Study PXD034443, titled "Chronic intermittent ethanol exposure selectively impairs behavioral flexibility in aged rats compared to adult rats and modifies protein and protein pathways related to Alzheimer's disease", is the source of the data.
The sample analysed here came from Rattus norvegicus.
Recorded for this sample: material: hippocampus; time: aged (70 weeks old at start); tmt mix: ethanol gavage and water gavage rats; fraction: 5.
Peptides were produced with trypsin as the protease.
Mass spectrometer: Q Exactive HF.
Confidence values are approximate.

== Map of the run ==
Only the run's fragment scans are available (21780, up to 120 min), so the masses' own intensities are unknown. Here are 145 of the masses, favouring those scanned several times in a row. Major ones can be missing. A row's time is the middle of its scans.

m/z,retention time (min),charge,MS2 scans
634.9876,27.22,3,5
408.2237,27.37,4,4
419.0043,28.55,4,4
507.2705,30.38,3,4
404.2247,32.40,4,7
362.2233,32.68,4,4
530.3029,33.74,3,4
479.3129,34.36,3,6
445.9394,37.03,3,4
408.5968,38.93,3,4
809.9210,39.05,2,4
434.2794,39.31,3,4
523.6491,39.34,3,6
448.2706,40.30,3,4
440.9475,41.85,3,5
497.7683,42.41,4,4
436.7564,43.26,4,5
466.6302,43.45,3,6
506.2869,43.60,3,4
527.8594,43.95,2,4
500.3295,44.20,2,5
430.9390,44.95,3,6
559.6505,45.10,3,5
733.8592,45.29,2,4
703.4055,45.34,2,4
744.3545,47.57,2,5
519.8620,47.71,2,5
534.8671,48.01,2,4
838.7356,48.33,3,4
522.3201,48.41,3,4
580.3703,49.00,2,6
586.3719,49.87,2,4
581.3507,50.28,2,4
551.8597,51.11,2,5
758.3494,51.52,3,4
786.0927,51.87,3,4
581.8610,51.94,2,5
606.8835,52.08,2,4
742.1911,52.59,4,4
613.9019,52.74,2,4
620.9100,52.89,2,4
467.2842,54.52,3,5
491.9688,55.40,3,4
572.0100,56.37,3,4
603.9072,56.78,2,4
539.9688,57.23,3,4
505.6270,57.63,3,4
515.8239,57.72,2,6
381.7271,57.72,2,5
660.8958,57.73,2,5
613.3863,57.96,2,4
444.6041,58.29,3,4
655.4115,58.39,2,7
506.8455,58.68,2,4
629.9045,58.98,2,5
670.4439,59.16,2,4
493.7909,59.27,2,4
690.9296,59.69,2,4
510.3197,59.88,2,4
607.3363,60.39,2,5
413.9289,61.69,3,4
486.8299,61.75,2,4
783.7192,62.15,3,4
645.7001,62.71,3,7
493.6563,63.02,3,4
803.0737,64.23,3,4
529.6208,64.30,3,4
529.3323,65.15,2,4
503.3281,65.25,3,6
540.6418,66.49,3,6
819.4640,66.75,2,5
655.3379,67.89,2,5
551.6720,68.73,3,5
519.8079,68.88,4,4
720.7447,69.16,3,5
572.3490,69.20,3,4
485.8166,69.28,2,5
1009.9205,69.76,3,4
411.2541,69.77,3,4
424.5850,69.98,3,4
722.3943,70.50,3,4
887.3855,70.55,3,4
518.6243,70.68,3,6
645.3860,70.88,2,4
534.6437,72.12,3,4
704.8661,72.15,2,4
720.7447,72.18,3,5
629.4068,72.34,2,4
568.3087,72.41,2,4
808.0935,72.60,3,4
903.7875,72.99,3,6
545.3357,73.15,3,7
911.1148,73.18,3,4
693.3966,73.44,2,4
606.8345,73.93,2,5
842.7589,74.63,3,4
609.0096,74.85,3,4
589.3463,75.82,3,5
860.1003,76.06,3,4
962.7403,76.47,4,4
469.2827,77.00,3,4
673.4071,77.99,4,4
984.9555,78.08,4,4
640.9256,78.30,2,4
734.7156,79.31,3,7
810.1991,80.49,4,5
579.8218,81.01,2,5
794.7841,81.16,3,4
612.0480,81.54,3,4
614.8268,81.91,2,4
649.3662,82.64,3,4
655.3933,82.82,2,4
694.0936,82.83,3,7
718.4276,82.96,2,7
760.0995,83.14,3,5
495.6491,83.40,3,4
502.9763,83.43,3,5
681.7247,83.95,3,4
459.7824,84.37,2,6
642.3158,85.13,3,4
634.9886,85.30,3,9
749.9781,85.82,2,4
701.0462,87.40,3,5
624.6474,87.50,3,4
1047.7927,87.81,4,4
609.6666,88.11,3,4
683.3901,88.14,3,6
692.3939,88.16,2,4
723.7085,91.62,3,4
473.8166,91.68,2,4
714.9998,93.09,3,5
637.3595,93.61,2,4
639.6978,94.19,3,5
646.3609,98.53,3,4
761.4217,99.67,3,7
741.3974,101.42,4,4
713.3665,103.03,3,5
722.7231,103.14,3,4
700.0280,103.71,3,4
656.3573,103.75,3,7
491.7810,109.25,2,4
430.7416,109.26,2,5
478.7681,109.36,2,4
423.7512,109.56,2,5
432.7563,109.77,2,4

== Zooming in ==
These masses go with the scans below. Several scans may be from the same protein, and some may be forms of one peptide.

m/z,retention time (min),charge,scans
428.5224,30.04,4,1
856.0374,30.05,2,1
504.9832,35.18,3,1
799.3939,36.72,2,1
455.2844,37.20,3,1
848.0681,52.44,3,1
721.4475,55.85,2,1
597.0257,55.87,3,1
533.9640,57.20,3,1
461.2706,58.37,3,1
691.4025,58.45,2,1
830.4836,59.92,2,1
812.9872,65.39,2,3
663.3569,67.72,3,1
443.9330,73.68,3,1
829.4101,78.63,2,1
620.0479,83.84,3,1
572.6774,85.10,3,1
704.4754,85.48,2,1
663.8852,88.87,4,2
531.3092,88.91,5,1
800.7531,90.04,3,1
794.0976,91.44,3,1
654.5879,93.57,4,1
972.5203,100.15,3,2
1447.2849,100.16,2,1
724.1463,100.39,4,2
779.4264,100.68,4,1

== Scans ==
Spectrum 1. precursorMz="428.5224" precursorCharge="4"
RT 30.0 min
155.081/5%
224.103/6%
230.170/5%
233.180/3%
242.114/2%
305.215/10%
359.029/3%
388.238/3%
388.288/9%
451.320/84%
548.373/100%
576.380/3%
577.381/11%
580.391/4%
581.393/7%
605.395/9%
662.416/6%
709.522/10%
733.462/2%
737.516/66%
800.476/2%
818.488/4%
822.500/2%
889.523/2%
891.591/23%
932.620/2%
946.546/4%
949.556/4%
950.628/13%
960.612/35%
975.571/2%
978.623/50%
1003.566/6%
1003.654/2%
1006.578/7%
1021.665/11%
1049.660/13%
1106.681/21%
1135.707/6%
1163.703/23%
Peak identities: y1 at 451.32, y2 at 548.37, y3 at 605.40, y4 at 662.42, b1 at 737.52, b3 at 891.59, b4 at 978.62, b5 at 1049.66, b6 at 1106.68, b7 at 1163.70, b4-H2O at 960.61, a1 at 709.52, a4 at 950.63, a5 at 1021.67, a7 at 1135.71, int(PG) at 155.08, int(PGS-H2O) at 224.10, int(PGS) at 242.11, whole tag at 305.22
ID: [+304.2071]-K[+304.2071]PGSAGGPK[+304.2071]
How sure: high
Protein: CLIP-associating protein 2 (Clasp2, Q99JD4)

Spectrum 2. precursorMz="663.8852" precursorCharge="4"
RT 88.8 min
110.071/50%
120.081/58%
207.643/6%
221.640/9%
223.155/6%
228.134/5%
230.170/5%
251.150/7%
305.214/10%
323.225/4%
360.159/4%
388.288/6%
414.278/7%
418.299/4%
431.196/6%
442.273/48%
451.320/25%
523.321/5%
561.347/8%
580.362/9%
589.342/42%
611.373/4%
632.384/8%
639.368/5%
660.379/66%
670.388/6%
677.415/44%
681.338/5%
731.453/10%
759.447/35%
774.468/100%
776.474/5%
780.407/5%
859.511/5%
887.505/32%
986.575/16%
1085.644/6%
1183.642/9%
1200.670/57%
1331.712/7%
Peak identities: y1 at 451.32, y2 at 580.36, y3 at 677.42, y4 at 774.47, b1 at 442.27, b1(2+) at 221.64, b2 at 589.34, b3 at 660.38, b4 at 759.45, b5 at 887.51, b6 at 986.58, b7 at 1085.64, b8 at 1200.67, b9 at 1331.71, b8-NH3 at 1183.64, a1 at 414.28, a2 at 561.35, a3 at 632.38, a4 at 731.45, a5 at 859.51, int(LH-CO) at 223.16, int(VQ) at 228.13, int(LH) at 251.15, int(DML) at 360.16, int(DMLA) at 431.20, Imm-H at 110.07, Imm-F at 120.08, whole tag at 305.21
ID: [+304.2071]-HFAVQVVDMLALHLPPEK[+304.2071]
How sure: high
Protein: Importin 4 (Predicted), isoform CRA_b (Ipo4, A6KH24)

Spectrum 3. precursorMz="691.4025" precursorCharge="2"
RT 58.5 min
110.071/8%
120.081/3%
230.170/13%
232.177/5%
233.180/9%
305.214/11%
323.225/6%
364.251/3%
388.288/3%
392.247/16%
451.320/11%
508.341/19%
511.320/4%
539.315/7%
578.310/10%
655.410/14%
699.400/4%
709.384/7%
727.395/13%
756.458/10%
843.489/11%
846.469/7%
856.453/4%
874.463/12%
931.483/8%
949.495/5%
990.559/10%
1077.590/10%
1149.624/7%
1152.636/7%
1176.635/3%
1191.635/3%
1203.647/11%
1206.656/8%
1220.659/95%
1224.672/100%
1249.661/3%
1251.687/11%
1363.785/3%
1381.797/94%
Peak identities: y1 at 451.32, y2 at 508.34, y3 at 655.41, y4 at 756.46, y5 at 843.49, y6 at 990.56, b1 at 392.25, b2 at 539.32, b4 at 727.40, b5 at 874.46, b6 at 931.48, b4-H2O at 709.38, b5-H2O at 856.45, a1 at 364.25, a2 at 511.32, a4 at 699.40, a5 at 846.47, parent at 1381.80, Imm-F at 120.08, whole tag at 305.21
ID: [+304.2071]-SFSTFGK[+304.2071]
How sure: high
Protein: a variant or close relative of Protocadherin-19 (Pcdh19, A0A0G2K8I5)

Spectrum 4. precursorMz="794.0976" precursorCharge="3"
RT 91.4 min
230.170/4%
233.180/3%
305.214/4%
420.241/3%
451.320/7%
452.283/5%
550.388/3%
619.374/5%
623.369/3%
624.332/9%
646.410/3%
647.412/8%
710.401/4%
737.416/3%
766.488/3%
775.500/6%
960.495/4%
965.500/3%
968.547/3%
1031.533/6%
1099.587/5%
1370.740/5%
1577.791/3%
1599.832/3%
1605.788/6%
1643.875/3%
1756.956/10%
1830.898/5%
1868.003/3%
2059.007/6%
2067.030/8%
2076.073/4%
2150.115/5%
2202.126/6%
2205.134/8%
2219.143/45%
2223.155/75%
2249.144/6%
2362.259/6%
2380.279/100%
Peak identities: no assignments
ID: unidentified

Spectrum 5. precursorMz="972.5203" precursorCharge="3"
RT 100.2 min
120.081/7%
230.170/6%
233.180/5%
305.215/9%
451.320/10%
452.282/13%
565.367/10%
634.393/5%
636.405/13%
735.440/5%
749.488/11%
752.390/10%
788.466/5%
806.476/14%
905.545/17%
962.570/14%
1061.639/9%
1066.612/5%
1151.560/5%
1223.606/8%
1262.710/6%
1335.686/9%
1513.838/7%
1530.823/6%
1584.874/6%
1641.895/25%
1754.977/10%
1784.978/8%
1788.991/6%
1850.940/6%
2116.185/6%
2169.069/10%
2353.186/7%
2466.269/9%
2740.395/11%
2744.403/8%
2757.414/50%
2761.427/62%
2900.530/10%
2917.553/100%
Peak identities: y1 at 451.32, y7 at 1151.56, y9 at 1335.69, b1 at 452.28, b2 at 565.37, b3 at 636.41, b4 at 749.49, b7 at 1066.61, Imm-F at 120.08, whole tag at 305.22
ID: [+304.2071]-FLAITTDC[+57.0215]LQLLAYGNQESK[+304.2071], carrying a sodium ion in place of a proton (+21.982 Da) at an undetermined site
How sure: very low
Other candidates: [+304.2071]-FLAITTDC[+57.0215]LQILAYGNQESK[+304.2071], carrying a sodium ion in place of a proton (+21.982 Da) at an undetermined site (very low)
Protein: Catenin beta-1 (Ctnnb1, Q9WU82) (or a close relative), if the peptide is right

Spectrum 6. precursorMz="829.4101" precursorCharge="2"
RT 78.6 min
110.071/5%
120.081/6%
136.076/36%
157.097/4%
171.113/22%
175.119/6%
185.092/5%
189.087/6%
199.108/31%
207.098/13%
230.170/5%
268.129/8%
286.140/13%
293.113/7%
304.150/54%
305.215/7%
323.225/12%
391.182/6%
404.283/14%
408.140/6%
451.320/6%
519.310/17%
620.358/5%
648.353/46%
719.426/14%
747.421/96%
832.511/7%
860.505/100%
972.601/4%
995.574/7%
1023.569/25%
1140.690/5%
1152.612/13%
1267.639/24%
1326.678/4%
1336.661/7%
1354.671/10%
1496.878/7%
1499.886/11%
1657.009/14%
Peak identities: y2 at 207.10, y3 at 304.15, y4 at 391.18, b1 at 404.28, b2 at 519.31, b3 at 648.35, b4 at 747.42, b5 at 860.51, b6 at 1023.57, b7 at 1152.61, b8 at 1267.64, b9 at 1354.67, y2-H2O at 189.09, y3-H2O at 286.14, b9-H2O at 1336.66, a3 at 620.36, a4 at 719.43, a5 at 832.51, a6 at 995.57, a9 at 1326.68, int(SP-CO) at 157.10, int(PT-CO) at 171.11, int(SP) at 185.09, int(PT) at 199.11, int(YE) at 293.11, int(YED) at 408.14, Imm-Y at 136.08, whole tag at 305.22
ID: [+304.2071]-VDEVLYEDSPTS
How sure: high
Protein: 5-formyltetrahydrofolate cyclo-ligase (Mthfs, A6I201)

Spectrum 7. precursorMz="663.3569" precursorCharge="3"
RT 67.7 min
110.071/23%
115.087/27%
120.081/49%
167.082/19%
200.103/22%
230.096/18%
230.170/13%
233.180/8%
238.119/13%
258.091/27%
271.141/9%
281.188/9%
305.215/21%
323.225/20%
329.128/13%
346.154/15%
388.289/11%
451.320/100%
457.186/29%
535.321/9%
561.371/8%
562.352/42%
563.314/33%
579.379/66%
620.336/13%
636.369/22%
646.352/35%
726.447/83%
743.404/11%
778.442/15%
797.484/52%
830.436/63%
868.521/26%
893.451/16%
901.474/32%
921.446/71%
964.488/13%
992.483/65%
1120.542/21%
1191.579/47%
Peak identities: y1 at 451.32, y2 at 579.38, y3 at 726.45, y4 at 797.48, y5 at 868.52, b2 at 563.31, b5 at 921.45, b6 at 992.48, b7 at 1120.54, b8 at 1191.58, y2-H2O at 561.37, y2-NH3 at 562.35, b3-H2O at 646.35, b4-H2O at 743.40, a2 at 535.32, a3 at 636.37, a5 at 893.45, a6 at 964.49, int(AQ) at 200.10, int(PC[+57.0215]-CO) at 230.10, int(PC[+57.0215]) at 258.09, int(AQA) at 271.14, int(PC[+57.0215]A) at 329.13, int(PC[+57.0215]AQ) at 457.19, Imm-F at 120.08, whole tag at 305.22
ID: [+304.2071]-E[-18.0106]FTPC[+57.0215]AQAAFQK[+304.2071]
How sure: medium
Other candidates: [+304.2071]-EFT[-18.0106]PC[+57.0215]AQAAFQK[+304.2071] (very low)
Protein: Hemoglobin subunit beta-1 (Hbb, P02091) (or a close relative)

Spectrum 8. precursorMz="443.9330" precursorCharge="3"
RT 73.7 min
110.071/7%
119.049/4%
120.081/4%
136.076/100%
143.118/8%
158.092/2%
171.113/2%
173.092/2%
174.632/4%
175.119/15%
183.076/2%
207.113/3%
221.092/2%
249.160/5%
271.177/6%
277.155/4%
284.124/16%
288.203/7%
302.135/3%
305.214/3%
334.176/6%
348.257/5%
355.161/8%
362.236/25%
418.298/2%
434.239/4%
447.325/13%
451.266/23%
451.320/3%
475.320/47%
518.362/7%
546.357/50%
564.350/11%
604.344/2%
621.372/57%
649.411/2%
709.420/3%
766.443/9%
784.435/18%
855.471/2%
Peak identities: y1 at 175.12, y2 at 288.20, y3 at 451.27, y4 at 564.35, y5 at 621.37, y6 at 784.44, y7 at 855.47, b1 at 362.24, b2 at 475.32, b3 at 546.36, b4 at 709.42, b5 at 766.44, y1-NH3 at 158.09, y2-NH3 at 271.18, y3-NH3 at 434.24, y5-NH3 at 604.34, a2 at 447.33, a3 at 518.36, int(GL-CO) at 143.12, int(GL) at 171.11, int(YG) at 221.09, int(LY-CO) at 249.16, int(LY) at 277.16, int(YGL) at 334.18, Imm-Y at 136.08, whole tag at 305.21
ID: [+304.2071]-GLAYGLYLR
How sure: high
Protein: PITH domain-containing protein 1 (Pithd1, A0A8I6AJ04)

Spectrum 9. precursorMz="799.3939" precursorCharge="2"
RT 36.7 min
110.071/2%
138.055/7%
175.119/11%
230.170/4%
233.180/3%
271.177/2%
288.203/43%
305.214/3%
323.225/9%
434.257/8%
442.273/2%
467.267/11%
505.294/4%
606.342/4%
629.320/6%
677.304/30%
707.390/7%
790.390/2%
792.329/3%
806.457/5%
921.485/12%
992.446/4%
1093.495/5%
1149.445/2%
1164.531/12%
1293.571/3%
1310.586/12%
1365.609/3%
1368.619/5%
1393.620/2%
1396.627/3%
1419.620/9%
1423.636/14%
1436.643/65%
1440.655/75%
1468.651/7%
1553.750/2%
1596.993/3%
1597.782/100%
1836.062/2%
Peak identities: y1 at 175.12, y2 at 288.20, y5 at 677.30, y6 at 792.33, y8 at 992.45, y9 at 1093.50, y10 at 1164.53, b1 at 434.26, b2 at 505.29, b3 at 606.34, b4 at 707.39, b5 at 806.46, b6 at 921.49, b9 at 1310.59, y2-NH3 at 271.18, parent-H2O(2+) at 790.39, parent at 1597.78, whole tag at 305.21
ID: [+304.2071]-EATTVDC[+57.0215]NDLR
How sure: high
Protein: Leucine-rich repeat neuronal protein 1 (Lrrn1, Q32Q07)

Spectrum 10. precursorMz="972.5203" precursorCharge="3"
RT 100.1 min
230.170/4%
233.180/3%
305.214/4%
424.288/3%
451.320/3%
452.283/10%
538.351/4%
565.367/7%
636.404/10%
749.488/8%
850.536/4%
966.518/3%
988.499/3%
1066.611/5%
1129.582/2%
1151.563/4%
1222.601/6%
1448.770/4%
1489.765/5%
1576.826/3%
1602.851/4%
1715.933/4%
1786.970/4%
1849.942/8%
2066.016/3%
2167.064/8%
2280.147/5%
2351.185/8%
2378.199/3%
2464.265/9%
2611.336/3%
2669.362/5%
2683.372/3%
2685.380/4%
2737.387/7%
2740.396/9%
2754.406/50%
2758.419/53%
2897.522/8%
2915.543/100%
Peak identities: no assignments
ID: no peptide assigned

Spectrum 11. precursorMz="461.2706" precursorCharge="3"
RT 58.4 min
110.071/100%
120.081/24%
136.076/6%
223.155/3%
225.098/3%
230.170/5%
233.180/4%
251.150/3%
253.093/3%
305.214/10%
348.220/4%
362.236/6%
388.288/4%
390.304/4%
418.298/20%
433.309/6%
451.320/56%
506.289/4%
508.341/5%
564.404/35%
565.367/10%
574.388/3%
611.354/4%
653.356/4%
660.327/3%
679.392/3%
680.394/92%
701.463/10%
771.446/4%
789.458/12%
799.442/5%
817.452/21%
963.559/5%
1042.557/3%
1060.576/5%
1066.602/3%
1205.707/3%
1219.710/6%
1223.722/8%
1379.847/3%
Peak identities: y1 at 451.32, y2 at 508.34, y1-H2O at 433.31, Imm-F at 120.08, whole tag at 305.21
ID: [+304.2071]-SFSTFGK[+304.2071]
How sure: fairly high
Protein: a variant or close relative of Protocadherin-19 (Pcdh19, A0A0G2K8I5)

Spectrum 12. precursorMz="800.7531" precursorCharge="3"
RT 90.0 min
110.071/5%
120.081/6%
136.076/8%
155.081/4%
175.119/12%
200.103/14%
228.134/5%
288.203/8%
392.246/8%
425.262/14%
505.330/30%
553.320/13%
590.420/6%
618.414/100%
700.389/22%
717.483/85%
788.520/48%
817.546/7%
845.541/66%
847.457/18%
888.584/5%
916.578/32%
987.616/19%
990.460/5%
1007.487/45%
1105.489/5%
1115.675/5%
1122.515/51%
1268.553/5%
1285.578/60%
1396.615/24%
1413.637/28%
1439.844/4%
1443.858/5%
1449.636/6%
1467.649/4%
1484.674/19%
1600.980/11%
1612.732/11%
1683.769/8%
Peak identities: y1 at 175.12, y2 at 288.20, y3 at 425.26, y4 at 553.32, y5 at 700.39, y6 at 847.46, y7 at 1007.49, y8 at 1122.52, y9 at 1285.58, y10 at 1413.64, y11 at 1484.67, y13 at 1612.73, y14 at 1683.77, b1 at 392.25, b2 at 505.33, b3 at 618.41, b4 at 717.48, b5 at 788.52, b6 at 845.54, b7 at 916.58, b8 at 987.62, b9 at 1115.68, y7-NH3 at 990.46, y8-NH3 at 1105.49, y9-NH3 at 1268.55, y10-NH3 at 1396.62, y11-NH3 at 1467.65, a3 at 590.42, a6 at 817.55, a7 at 888.58, int(AQ) at 200.10, int(VAG) at 228.13, Imm-H at 110.07, Imm-F at 120.08, Imm-Y at 136.08
ID: [+304.2071]-SLLVAGAAQYDC[+57.0215]FFQHLR
How sure: high
Protein: CLIP-associating protein 2 (Clasp2, Q99JD4)

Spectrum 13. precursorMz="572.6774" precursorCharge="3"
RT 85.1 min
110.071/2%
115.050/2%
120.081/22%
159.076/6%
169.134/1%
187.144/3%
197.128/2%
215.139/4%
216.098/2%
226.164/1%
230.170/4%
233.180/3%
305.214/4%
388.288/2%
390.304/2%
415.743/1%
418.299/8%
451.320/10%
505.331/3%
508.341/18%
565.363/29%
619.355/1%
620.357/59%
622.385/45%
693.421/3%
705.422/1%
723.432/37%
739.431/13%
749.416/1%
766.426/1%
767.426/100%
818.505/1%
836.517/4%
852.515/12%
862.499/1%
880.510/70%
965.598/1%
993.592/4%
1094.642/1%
Peak identities: y1 at 451.32, y1(2+) at 226.16, y2 at 508.34, y3 at 565.36, y4 at 622.39, y5 at 723.43, y6 at 836.52, b1 at 418.30, b2 at 505.33, b3 at 620.36, b4 at 767.43, b5 at 880.51, b6 at 993.59, b7 at 1094.64, y5-H2O at 705.42, y6-H2O at 818.51, b4-H2O at 749.42, b5-H2O at 862.50, a1 at 390.30, a4 at 739.43, a5 at 852.52, a6 at 965.60, int(GG) at 115.05, int(TG) at 159.08, int(IT-CO) at 187.14, int(IT-H2O) at 197.13, int(IT) at 215.14, int(TGG) at 216.10, Imm-F at 120.08, whole tag at 305.21
ID: [+304.2071]-LSDFLITGGGK[+304.2071]
How sure: high
Protein: Signal-induced proliferation-associated 1-like protein 1 (Sipa1l1, O35412)

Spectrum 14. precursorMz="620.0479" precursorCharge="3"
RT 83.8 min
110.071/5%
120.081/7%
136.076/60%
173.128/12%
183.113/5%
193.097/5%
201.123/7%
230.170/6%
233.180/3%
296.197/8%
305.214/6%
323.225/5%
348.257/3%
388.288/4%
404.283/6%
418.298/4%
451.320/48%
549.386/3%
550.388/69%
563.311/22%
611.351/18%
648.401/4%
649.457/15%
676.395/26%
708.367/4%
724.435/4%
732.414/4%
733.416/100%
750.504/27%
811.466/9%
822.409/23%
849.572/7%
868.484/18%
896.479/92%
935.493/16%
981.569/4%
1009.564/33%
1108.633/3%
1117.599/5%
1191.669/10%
Peak identities: y1 at 451.32, y2 at 550.39, y3 at 649.46, y4 at 750.50, y5 at 849.57, b3 at 563.31, b4 at 676.40, b5 at 733.42, b6 at 896.48, b7 at 1009.56, b8 at 1108.63, b9-H2O at 1191.67, a4 at 648.40, a6 at 868.48, a7 at 981.57, int(VT-CO) at 173.13, int(VT-H2O) at 183.11, int(VT) at 201.12, Imm-Y at 136.08, whole tag at 305.21
ID: [+304.2071]-NSGIGYLVTVVK[+304.2071]
How sure: high
Protein: Protocadherin-19 (Pcdh19, A0A0G2K8I5)
Another precursor seems to contribute: [+304.2071]-VC[+57.0215]GSNLLSIC[+57.0215]K[+304.2071] [z=3] - y2 at 611.35, b4 at 708.37, y3 at 724.44, y4 at 811.47, b5 at 822.41, b6 at 935.49

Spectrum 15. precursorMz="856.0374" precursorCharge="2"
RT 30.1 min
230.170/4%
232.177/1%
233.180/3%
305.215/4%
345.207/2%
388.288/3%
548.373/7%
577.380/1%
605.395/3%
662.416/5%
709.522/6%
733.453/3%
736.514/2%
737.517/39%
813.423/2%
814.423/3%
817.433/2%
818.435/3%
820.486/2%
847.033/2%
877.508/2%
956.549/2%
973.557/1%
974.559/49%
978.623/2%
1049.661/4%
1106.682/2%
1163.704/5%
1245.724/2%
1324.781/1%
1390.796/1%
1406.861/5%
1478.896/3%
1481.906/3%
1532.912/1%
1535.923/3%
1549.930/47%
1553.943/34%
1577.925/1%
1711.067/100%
The same neutral mass as scan 1, at another charge and at about the same time. The peaks in common include that scan's b1, b4, b5, b6, b7, y2, y3 and y4.
Peak identities: y2 at 548.37, y3 at 605.40, y4 at 662.42, y5 at 733.45, y6 at 820.49, y7 at 877.51, y8 at 974.56, b1 at 737.52, b4 at 978.62, b5 at 1049.66, b6 at 1106.68, b7 at 1163.70, y8-H2O at 956.55, a1 at 709.52, parent-H2O(2+) at 847.03, parent at 1711.07, whole tag at 305.22
ID: [+304.2071]-K[+304.2071]PGSAGGPK[+304.2071]
How sure: high
Protein: CLIP-associating protein 2 (Clasp2, Q99JD4)

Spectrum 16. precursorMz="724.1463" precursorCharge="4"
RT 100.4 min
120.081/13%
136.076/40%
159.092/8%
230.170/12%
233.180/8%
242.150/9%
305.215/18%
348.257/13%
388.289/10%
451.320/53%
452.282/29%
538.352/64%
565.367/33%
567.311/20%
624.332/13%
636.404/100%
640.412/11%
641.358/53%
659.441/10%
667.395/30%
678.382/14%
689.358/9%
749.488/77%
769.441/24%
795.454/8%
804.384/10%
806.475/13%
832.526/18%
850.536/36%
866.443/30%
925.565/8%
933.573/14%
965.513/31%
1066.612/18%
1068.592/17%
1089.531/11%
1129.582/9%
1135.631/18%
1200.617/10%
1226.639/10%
Peak identities: y1 at 451.32, y2 at 538.35, y3 at 667.40, y4 at 795.45, y7 at 1129.58, y8 at 1200.62, b1 at 452.28, b2 at 565.37, b3 at 636.40, b4 at 749.49, b5 at 850.54, b7 at 1066.61, b8 at 1226.64, b5-H2O at 832.53, b6-H2O at 933.57, int(LQ) at 242.15, Imm-F at 120.08, Imm-Y at 136.08, whole tag at 305.22
ID: [+304.2071]-FLAITTDC[+57.0215]LQILAYGNQESK[+304.2071]
How sure: low
Other candidates: [+304.2071]-FLAITTDC[+57.0215]LQLLAYGNQESK[+304.2071] (low)
Protein: Catenin beta-1 (Ctnnb1, Q9WU82) (or a close relative)

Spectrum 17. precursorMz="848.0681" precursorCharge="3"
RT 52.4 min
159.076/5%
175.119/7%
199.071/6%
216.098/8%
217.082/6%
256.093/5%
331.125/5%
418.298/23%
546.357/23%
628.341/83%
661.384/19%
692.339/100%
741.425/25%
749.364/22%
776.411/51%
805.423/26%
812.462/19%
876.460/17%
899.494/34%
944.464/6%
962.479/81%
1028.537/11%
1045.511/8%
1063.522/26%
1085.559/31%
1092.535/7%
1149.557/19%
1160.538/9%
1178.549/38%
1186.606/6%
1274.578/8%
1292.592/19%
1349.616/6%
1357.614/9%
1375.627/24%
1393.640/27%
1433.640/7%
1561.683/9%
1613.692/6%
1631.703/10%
Peak identities: y1 at 175.12, y6 at 692.34, y7 at 805.42, y8 at 876.46, y10 at 1092.54, y11 at 1149.56, b1 at 418.30, b2 at 546.36, b3 at 661.38, b4 at 776.41, b6 at 962.48, b7 at 1063.52, b8 at 1178.55, b9 at 1292.59, b10 at 1393.64, y6-CH4SO at 628.34, y7-CH4SO at 741.43, y8-CH4SO at 812.46, y9-CH4SO at 899.49, y10-CH4SO at 1028.54, y11-CH4SO at 1085.56, y12-CH4SO at 1186.61, b6-H2O at 944.46, b7-H2O at 1045.51, b8-H2O at 1160.54, b9-H2O at 1274.58, b10-H2O at 1375.63, b11-NH3 at 1433.64, b12-H2O at 1561.68, int(TG) at 159.08, int(DT-H2O) at 199.07, int(NT) at 216.10, int(DT) at 217.08, int(TDN) at 331.13
ID: [+304.2071]-LQDDADTDNTGESALPTM[+15.9949]TAR
How sure: high
Protein: A-type voltage-gated potassium channel KCND2 (Kcnd2, Q63881)

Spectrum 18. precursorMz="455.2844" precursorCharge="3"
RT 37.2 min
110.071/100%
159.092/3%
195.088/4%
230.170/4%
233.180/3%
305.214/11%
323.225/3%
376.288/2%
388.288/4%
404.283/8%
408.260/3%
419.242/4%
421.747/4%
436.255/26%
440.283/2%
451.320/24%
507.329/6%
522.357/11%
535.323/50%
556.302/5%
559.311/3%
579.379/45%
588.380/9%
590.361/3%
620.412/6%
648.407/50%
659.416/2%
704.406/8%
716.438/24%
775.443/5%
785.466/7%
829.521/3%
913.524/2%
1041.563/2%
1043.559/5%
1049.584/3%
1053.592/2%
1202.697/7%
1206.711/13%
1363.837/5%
Peak identities: y1 at 451.32, y2 at 522.36, y3 at 579.38, y4 at 716.44, y5 at 829.52, b1 at 436.26, b2 at 535.32, b3 at 648.41, b4 at 785.47, b5(2+) at 421.75, b6 at 913.52, a1 at 408.26, a2 at 507.33, a3 at 620.41, parent at 1363.84, int(HG) at 195.09, Imm-H at 110.07, whole tag at 305.21
ID: [+304.2071]-MVLHGAK[+304.2071]
How sure: high
Protein: ER membrane protein complex subunit 8 (Emc8, Q5FVL2)

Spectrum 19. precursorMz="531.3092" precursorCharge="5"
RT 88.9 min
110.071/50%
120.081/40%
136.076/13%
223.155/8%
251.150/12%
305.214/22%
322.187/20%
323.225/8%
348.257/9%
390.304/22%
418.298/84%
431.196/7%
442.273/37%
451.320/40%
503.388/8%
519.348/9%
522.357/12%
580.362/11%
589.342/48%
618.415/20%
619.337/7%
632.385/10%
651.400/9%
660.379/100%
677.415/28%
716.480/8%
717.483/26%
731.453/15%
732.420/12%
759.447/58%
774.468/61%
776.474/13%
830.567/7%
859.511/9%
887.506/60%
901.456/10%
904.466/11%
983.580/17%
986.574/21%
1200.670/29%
Same neutral mass as scan 2, at another charge and at about the same time. The peaks in common include that scan's b4, b5, b6, b8, y1, y2, y3 and y4.
Peak identities: y1 at 451.32, y2 at 580.36, y3 at 677.42, y4 at 774.47, b1 at 442.27, b2 at 589.34, b3 at 660.38, b4 at 759.45, b5 at 887.51, b6 at 986.57, b8 at 1200.67, a3 at 632.39, a4 at 731.45, a5 at 859.51, int(LH-CO) at 223.16, int(LH) at 251.15, int(ALH) at 322.19, int(DMLA) at 431.20, Imm-H at 110.07, Imm-F at 120.08, whole tag at 305.21
ID: [+304.2071]-HFAVQVVDMLALHLPPEK[+304.2071]
How sure: high
Protein: Importin 4 (Predicted), isoform CRA_b (Ipo4, A6KH24)

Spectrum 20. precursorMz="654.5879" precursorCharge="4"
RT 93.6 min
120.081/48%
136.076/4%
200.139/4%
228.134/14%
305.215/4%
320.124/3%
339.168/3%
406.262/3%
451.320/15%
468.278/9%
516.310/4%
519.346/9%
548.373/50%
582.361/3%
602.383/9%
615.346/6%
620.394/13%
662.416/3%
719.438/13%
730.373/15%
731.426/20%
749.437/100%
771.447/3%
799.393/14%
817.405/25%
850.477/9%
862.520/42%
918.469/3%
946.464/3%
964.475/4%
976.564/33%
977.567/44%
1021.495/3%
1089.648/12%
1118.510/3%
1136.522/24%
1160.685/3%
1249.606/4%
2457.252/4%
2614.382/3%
Peak identities: y1 at 451.32, y2 at 548.37, y3 at 662.42, y4 at 719.44, y5 at 850.48, b1 at 468.28, b2 at 615.35, b3 at 730.37, b4 at 817.41, b5 at 964.48, b6 at 1021.50, b7 at 1136.52, b8 at 1249.61, b4-H2O at 799.39, b5-H2O at 946.46, b7-H2O at 1118.51, int(FGD) at 320.12, Imm-F at 120.08, Imm-Y at 136.08, whole tag at 305.22
ID: [+304.2071]-YFDSFGDLSSASAIMGNPK[+304.2071]
How sure: high
Protein: Hemoglobin subunit beta-1 (Hbb, P02091) (or a close relative)

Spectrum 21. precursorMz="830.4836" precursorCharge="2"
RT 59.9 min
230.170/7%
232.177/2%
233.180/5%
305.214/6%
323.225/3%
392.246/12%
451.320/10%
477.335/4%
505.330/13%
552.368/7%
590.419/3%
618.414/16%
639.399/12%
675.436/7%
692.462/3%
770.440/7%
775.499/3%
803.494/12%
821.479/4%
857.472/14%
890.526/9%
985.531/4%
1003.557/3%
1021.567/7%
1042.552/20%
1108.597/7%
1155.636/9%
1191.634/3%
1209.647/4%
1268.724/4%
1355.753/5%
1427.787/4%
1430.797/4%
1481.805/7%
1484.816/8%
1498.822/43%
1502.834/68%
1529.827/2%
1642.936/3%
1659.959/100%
Peak identities: y1 at 451.32, y2 at 552.37, y3 at 639.40, y4 at 770.44, y5 at 857.47, y6 at 985.53, y7 at 1042.55, y8 at 1155.64, y9 at 1268.72, b1 at 392.25, b2 at 505.33, b3 at 618.41, b4 at 675.44, b5 at 803.49, b6 at 890.53, b7 at 1021.57, b8 at 1108.60, b9 at 1209.65, b7-H2O at 1003.56, b9-H2O at 1191.63, a2 at 477.34, a3 at 590.42, a5 at 775.50, parent-H2O(2+) at 821.48, parent at 1659.96, whole tag at 305.21
ID: [+304.2071]-SLLGQSMSTK[+304.2071]
How sure: high
Protein: Trafficking protein particle complex subunit 9 (Trappc9, E9PU02)

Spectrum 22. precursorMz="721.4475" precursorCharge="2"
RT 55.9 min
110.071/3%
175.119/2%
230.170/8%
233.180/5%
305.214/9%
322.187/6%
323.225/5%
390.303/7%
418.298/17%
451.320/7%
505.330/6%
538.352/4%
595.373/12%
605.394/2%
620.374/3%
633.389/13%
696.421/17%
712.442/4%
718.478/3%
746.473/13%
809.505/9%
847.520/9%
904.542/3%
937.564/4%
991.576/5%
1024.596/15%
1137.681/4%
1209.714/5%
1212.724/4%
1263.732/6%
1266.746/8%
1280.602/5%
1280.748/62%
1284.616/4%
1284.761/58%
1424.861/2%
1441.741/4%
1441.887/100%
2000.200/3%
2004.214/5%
Peak identities: y1 at 451.32, y2 at 538.35, y3 at 595.37, y4 at 696.42, y5 at 809.51, y6 at 937.56, y7 at 1024.60, b1 at 418.30, b2 at 505.33, b3 at 633.39, b4 at 746.47, b5 at 847.52, b6 at 904.54, b7 at 991.58, a1 at 390.30, a3 at 605.39, a4 at 718.48, parent-H2O(2+) at 712.44, parent at 1441.89, whole tag at 305.21
ID: [+304.2071]-LSQLTGSK[+304.2071]
How sure: high
Protein: CLIP-associating protein 2 (Clasp2, Q99JD4)

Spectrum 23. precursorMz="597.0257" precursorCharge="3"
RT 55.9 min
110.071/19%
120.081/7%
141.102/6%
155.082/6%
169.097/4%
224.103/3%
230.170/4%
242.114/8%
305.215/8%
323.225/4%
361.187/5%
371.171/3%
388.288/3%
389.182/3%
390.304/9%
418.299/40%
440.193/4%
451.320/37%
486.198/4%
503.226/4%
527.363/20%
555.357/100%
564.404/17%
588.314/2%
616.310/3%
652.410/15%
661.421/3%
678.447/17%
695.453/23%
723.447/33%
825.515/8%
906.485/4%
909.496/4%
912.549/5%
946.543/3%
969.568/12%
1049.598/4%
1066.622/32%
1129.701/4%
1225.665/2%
Peak identities: y1 at 451.32, y2 at 564.40, y3 at 678.45, y4 at 825.52, y5 at 912.55, y6 at 969.57, y7 at 1066.62, b1 at 418.30, b2 at 555.36, b3 at 652.41, b4 at 723.45, b9 at 1225.67, y3-NH3 at 661.42, y7-NH3 at 1049.60, b7-H2O at 946.54, a1 at 390.30, a2 at 527.36, a4 at 695.45, int(PA-CO) at 141.10, int(PG) at 155.08, int(PA) at 169.10, int(PGS-H2O) at 224.10, int(PGS) at 242.11, int(PGSF) at 389.18, int(PGSFN) at 503.23, int(PGSFNL) at 616.31, Imm-H at 110.07, Imm-F at 120.08, whole tag at 305.22
ID: [+304.2071]-LHPAPGSFNLK[+304.2071]
How sure: high
Protein: Prepronociceptin (Pnoc, Q62923)

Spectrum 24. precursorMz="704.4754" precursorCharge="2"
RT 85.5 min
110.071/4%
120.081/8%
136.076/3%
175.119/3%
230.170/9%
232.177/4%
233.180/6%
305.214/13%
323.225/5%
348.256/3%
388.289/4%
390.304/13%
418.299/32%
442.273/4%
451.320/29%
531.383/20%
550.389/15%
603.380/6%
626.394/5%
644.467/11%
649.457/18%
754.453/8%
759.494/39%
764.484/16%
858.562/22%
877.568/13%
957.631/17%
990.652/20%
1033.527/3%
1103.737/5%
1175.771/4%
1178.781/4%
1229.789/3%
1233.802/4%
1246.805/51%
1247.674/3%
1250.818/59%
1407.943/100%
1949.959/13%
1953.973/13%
Peak identities: y1 at 451.32, y2 at 550.39, y3 at 649.46, y4 at 764.48, y5 at 877.57, y6 at 990.65, b1 at 418.30, b2 at 531.38, b3 at 644.47, b4 at 759.49, b5 at 858.56, b6 at 957.63, a1 at 390.30, parent at 1407.94, whole tag at 305.21
ID: [+304.2071]-ILLDVVK[+304.2071]
How sure: high
Protein: A-kinase anchoring protein 9 (Akap9, A0A0G2K548)

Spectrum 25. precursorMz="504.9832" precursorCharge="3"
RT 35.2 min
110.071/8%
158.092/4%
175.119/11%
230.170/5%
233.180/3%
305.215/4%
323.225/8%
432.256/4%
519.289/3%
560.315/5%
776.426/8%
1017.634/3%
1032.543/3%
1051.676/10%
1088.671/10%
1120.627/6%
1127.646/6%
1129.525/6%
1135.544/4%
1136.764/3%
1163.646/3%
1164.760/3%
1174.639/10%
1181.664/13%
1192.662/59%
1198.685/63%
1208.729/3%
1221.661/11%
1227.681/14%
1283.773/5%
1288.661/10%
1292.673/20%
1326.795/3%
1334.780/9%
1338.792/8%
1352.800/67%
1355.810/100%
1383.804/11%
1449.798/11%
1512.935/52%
Peak identities: y1 at 175.12, y5 at 519.29, y8 at 776.43, b5 at 1051.68, b6 at 1164.76, y1-NH3 at 158.09, a6 at 1136.76, parent at 1512.94, whole tag at 305.22
ID: [+304.2071]-K[+304.2071]GSLGISSR
How sure: fairly high
Protein: Rho guanine nucleotide exchange factor 1 (Arhgef1, Q9Z1I6)

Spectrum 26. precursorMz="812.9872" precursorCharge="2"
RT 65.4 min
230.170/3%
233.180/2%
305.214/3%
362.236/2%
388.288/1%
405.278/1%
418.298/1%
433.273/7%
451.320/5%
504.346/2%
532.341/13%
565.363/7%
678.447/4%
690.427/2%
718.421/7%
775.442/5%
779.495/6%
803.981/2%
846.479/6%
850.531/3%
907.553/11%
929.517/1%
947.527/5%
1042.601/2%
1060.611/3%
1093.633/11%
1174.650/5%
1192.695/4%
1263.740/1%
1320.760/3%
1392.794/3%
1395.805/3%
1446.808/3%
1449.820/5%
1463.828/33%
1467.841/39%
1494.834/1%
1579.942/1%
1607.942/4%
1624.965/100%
Peak identities: y1 at 451.32, y2 at 565.36, y3 at 678.45, y4 at 779.50, y5 at 850.53, y6 at 907.55, y7 at 1093.63, y8 at 1192.70, y9 at 1263.74, b1 at 362.24, b2 at 433.27, b3 at 532.34, b4 at 718.42, b5 at 775.44, b6 at 846.48, b7 at 947.53, b8 at 1060.61, b9 at 1174.65, b7-H2O at 929.52, b8-H2O at 1042.60, a2 at 405.28, a3 at 504.35, a4 at 690.43, parent-H2O(2+) at 803.98, parent at 1624.97, whole tag at 305.21
ID: [+304.2071]-GAVWGATLNK[+304.2071]
How sure: high
Protein: Serine-threonine kinase receptor-associated protein (Strap, Q5XIG8)

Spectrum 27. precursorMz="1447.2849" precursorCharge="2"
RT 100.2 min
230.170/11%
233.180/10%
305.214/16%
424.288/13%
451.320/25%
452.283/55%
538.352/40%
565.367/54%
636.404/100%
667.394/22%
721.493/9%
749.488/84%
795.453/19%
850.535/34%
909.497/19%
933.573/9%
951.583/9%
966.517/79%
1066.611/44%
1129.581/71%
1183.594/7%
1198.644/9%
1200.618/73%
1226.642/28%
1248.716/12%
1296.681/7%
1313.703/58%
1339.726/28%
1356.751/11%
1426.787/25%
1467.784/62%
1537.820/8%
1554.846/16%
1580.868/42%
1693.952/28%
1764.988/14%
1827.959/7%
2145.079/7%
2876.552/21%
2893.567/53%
Peak identities: y1 at 451.32, y2 at 538.35, y3 at 667.39, y4 at 795.45, y5 at 909.50, y6 at 966.52, y7 at 1129.58, y8 at 1200.62, y9 at 1313.70, y10 at 1426.79, y11 at 1554.85, y13 at 1827.96, y16 at 2145.08, b1 at 452.28, b2 at 565.37, b3 at 636.40, b4 at 749.49, b5 at 850.54, b6 at 951.58, b7 at 1066.61, b8 at 1226.64, b9 at 1339.73, b10 at 1467.78, b11 at 1580.87, b12 at 1693.95, b13 at 1764.99, y8-NH3 at 1183.59, y9-NH3 at 1296.68, y11-NH3 at 1537.82, b6-H2O at 933.57, a1 at 424.29, a4 at 721.49, a8 at 1198.64, parent at 2893.57, whole tag at 305.21
ID: [+304.2071]-FLAITTDC[+57.0215]LQILAYGNQESK[+304.2071]
How sure: low
Other candidates: [+304.2071]-FLAITTDC[+57.0215]LQLLAYGNQESK[+304.2071] (low)
Protein: Catenin beta-1 (Ctnnb1, Q9WU82) (or a close relative)

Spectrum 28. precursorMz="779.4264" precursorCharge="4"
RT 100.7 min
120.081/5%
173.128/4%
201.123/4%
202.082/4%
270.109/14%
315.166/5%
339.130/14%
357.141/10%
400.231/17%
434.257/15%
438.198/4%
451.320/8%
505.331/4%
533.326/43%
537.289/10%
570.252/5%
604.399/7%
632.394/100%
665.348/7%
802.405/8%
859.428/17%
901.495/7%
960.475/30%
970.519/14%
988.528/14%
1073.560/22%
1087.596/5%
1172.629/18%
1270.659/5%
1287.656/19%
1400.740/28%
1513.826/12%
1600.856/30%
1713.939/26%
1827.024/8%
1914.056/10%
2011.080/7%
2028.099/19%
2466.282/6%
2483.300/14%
Peak identities: y3 at 400.23, y4 at 537.29, y5 at 665.35, y6 at 802.41, y7 at 859.43, y8 at 960.48, y9 at 1073.56, y10 at 1172.63, y11 at 1287.66, y12 at 1400.74, y13 at 1513.83, y14 at 1600.86, y15 at 1713.94, y16 at 1827.02, y17 at 1914.06, y18 at 2028.10, y23 at 2483.30, b1 at 434.26, b2 at 533.33, b3 at 632.39, b6 at 901.50, b7 at 988.53, b8 at 1087.60, y18-NH3 at 2011.08, y23-NH3 at 2466.28, b7-H2O at 970.52, b10-H2O at 1270.66, a2 at 505.33, a3 at 604.40, int(SL-CO) at 173.13, int(SL) at 201.12, int(NS) at 202.08, int(PGD) at 270.11, int(NSL) at 315.17, int(PGDS) at 357.14, int(PGDSVN) at 570.25
ID: [+304.2071]-EVVPGDSVNSLLSILDVITGHQHPQR
How sure: high
Protein: Patatin-like phospholipase domain containing 6 (Pnpla6, M0R715)

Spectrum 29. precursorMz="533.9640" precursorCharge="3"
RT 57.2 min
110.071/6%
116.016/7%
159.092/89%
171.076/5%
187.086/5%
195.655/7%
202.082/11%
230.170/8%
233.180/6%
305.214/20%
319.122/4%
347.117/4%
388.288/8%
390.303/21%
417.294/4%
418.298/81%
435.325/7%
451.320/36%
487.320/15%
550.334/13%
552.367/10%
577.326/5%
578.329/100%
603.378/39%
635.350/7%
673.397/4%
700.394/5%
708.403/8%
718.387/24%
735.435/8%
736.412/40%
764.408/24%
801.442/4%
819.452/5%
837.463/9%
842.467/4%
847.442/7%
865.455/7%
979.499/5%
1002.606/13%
Peak identities: y1 at 451.32, y2 at 552.37, y4 at 735.44, b1 at 418.30, b2 at 578.33, b3 at 764.41, b4 at 865.46, b5 at 979.50, y3-H2O at 603.38, y5-NH3 at 819.45, b4-H2O at 847.44, a1 at 390.30, a2 at 550.33, a3 at 736.41, a4 at 837.46, int(S[-18.0106]T) at 171.08, int(C[+57.0215]W-CO) at 319.12, int(C[+57.0215]W) at 347.12, Imm-W at 159.09, whole tag at 305.21
ID: [+304.2071]-IC[+57.0215]WTNS[-18.0106]TK[+304.2071]
How sure: fairly high
Protein: Amine oxidase [flavin-containing] B (Maob, P19643)

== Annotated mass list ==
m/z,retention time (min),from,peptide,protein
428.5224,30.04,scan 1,[+304.2071]-K[+304.2071]PGSAGGPK[+304.2071],Clasp2
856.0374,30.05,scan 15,[+304.2071]-K[+304.2071]PGSAGGPK[+304.2071],Clasp2
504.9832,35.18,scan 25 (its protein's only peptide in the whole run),[+304.2071]-K[+304.2071]GSLGISSR,Arhgef1 (rests on one peptide)
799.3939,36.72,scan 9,[+304.2071]-EATTVDC[+57.0215]NDLR,Lrrn1
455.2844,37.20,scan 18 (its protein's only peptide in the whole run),[+304.2071]-MVLHGAK[+304.2071],Emc8 (rests on one peptide)
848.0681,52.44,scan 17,[+304.2071]-LQDDADTDNTGESALPTM[+15.9949]TAR,Kcnd2
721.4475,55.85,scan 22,[+304.2071]-LSQLTGSK[+304.2071],Clasp2
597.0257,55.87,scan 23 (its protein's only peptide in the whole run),[+304.2071]-LHPAPGSFNLK[+304.2071],Pnoc (rests on one peptide)
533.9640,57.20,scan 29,[+304.2071]-IC[+57.0215]WTNS[-18.0106]TK[+304.2071],Maob
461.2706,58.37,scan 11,[+304.2071]-SFSTFGK[+304.2071],a variant or close relative of Pcdh19
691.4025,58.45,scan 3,[+304.2071]-SFSTFGK[+304.2071],a variant or close relative of Pcdh19
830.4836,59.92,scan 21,[+304.2071]-SLLGQSMSTK[+304.2071],Trappc9
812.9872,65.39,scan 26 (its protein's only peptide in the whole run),[+304.2071]-GAVWGATLNK[+304.2071],Strap (rests on one peptide)
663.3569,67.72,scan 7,[+304.2071]-E[-18.0106]FTPC[+57.0215]AQAAFQK[+304.2071] (site uncertain),Hbb (or a close relative)
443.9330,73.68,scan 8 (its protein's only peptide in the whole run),[+304.2071]-GLAYGLYLR,Pithd1 (rests on one peptide)
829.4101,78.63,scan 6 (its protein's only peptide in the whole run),[+304.2071]-VDEVLYEDSPTS,Mthfs (rests on one peptide)
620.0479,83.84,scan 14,[+304.2071]-NSGIGYLVTVVK[+304.2071],Pcdh19
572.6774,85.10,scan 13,[+304.2071]-LSDFLITGGGK[+304.2071],Sipa1l1
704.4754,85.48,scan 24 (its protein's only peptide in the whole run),[+304.2071]-ILLDVVK[+304.2071],Akap9 (rests on one peptide)
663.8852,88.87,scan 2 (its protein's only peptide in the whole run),[+304.2071]-HFAVQVVDMLALHLPPEK[+304.2071],Ipo4 (rests on one peptide)
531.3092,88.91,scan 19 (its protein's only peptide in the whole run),[+304.2071]-HFAVQVVDMLALHLPPEK[+304.2071],Ipo4 (rests on one peptide)
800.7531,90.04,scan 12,[+304.2071]-SLLVAGAAQYDC[+57.0215]FFQHLR,Clasp2
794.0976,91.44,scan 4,no label,-
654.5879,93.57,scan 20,[+304.2071]-YFDSFGDLSSASAIMGNPK[+304.2071],Hbb (or a close relative)
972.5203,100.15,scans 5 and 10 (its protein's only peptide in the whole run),"[+304.2071]-FLAITTDC[+57.0215]LQLLAYGNQESK[+304.2071] plus a sodium ion in place of a proton (+21.982 Da), site not determined (only a guess)","Ctnnb1 (or a close relative), if the peptide is right (rests on one peptide)"
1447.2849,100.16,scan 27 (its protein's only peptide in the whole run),[+304.2071]-FLAITTDC[+57.0215]LQILAYGNQESK[+304.2071] (I or L uncertain),Ctnnb1 (or a close relative) (rests on one peptide)
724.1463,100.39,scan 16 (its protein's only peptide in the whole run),[+304.2071]-FLAITTDC[+57.0215]LQILAYGNQESK[+304.2071] (I or L uncertain),Ctnnb1 (or a close relative) (rests on one peptide)
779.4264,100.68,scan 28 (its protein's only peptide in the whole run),[+304.2071]-EVVPGDSVNSLLSILDVITGHQHPQR,Pnpla6 (rests on one peptide)

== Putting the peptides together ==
- Scans 1, 12, 15 and 22: 3 peptides of CLIP-associating protein 2 (Clasp2, Q99JD4). These scans cover residues 50-58, 124-141 and 1251-1258 of its 1286 residues.
- Scans 3, 11 and 14: 2 peptides of Protocadherin-19 (Pcdh19, A0A0G2K8I5) or of its close relatives.
- Scans 7 and 20: 2 peptides of Hemoglobin subunit beta-1 (Hbb, P02091). These scans cover residues 42-60 and 122-133 of its 147 residues. 1 of the peptides could also come from a close relative.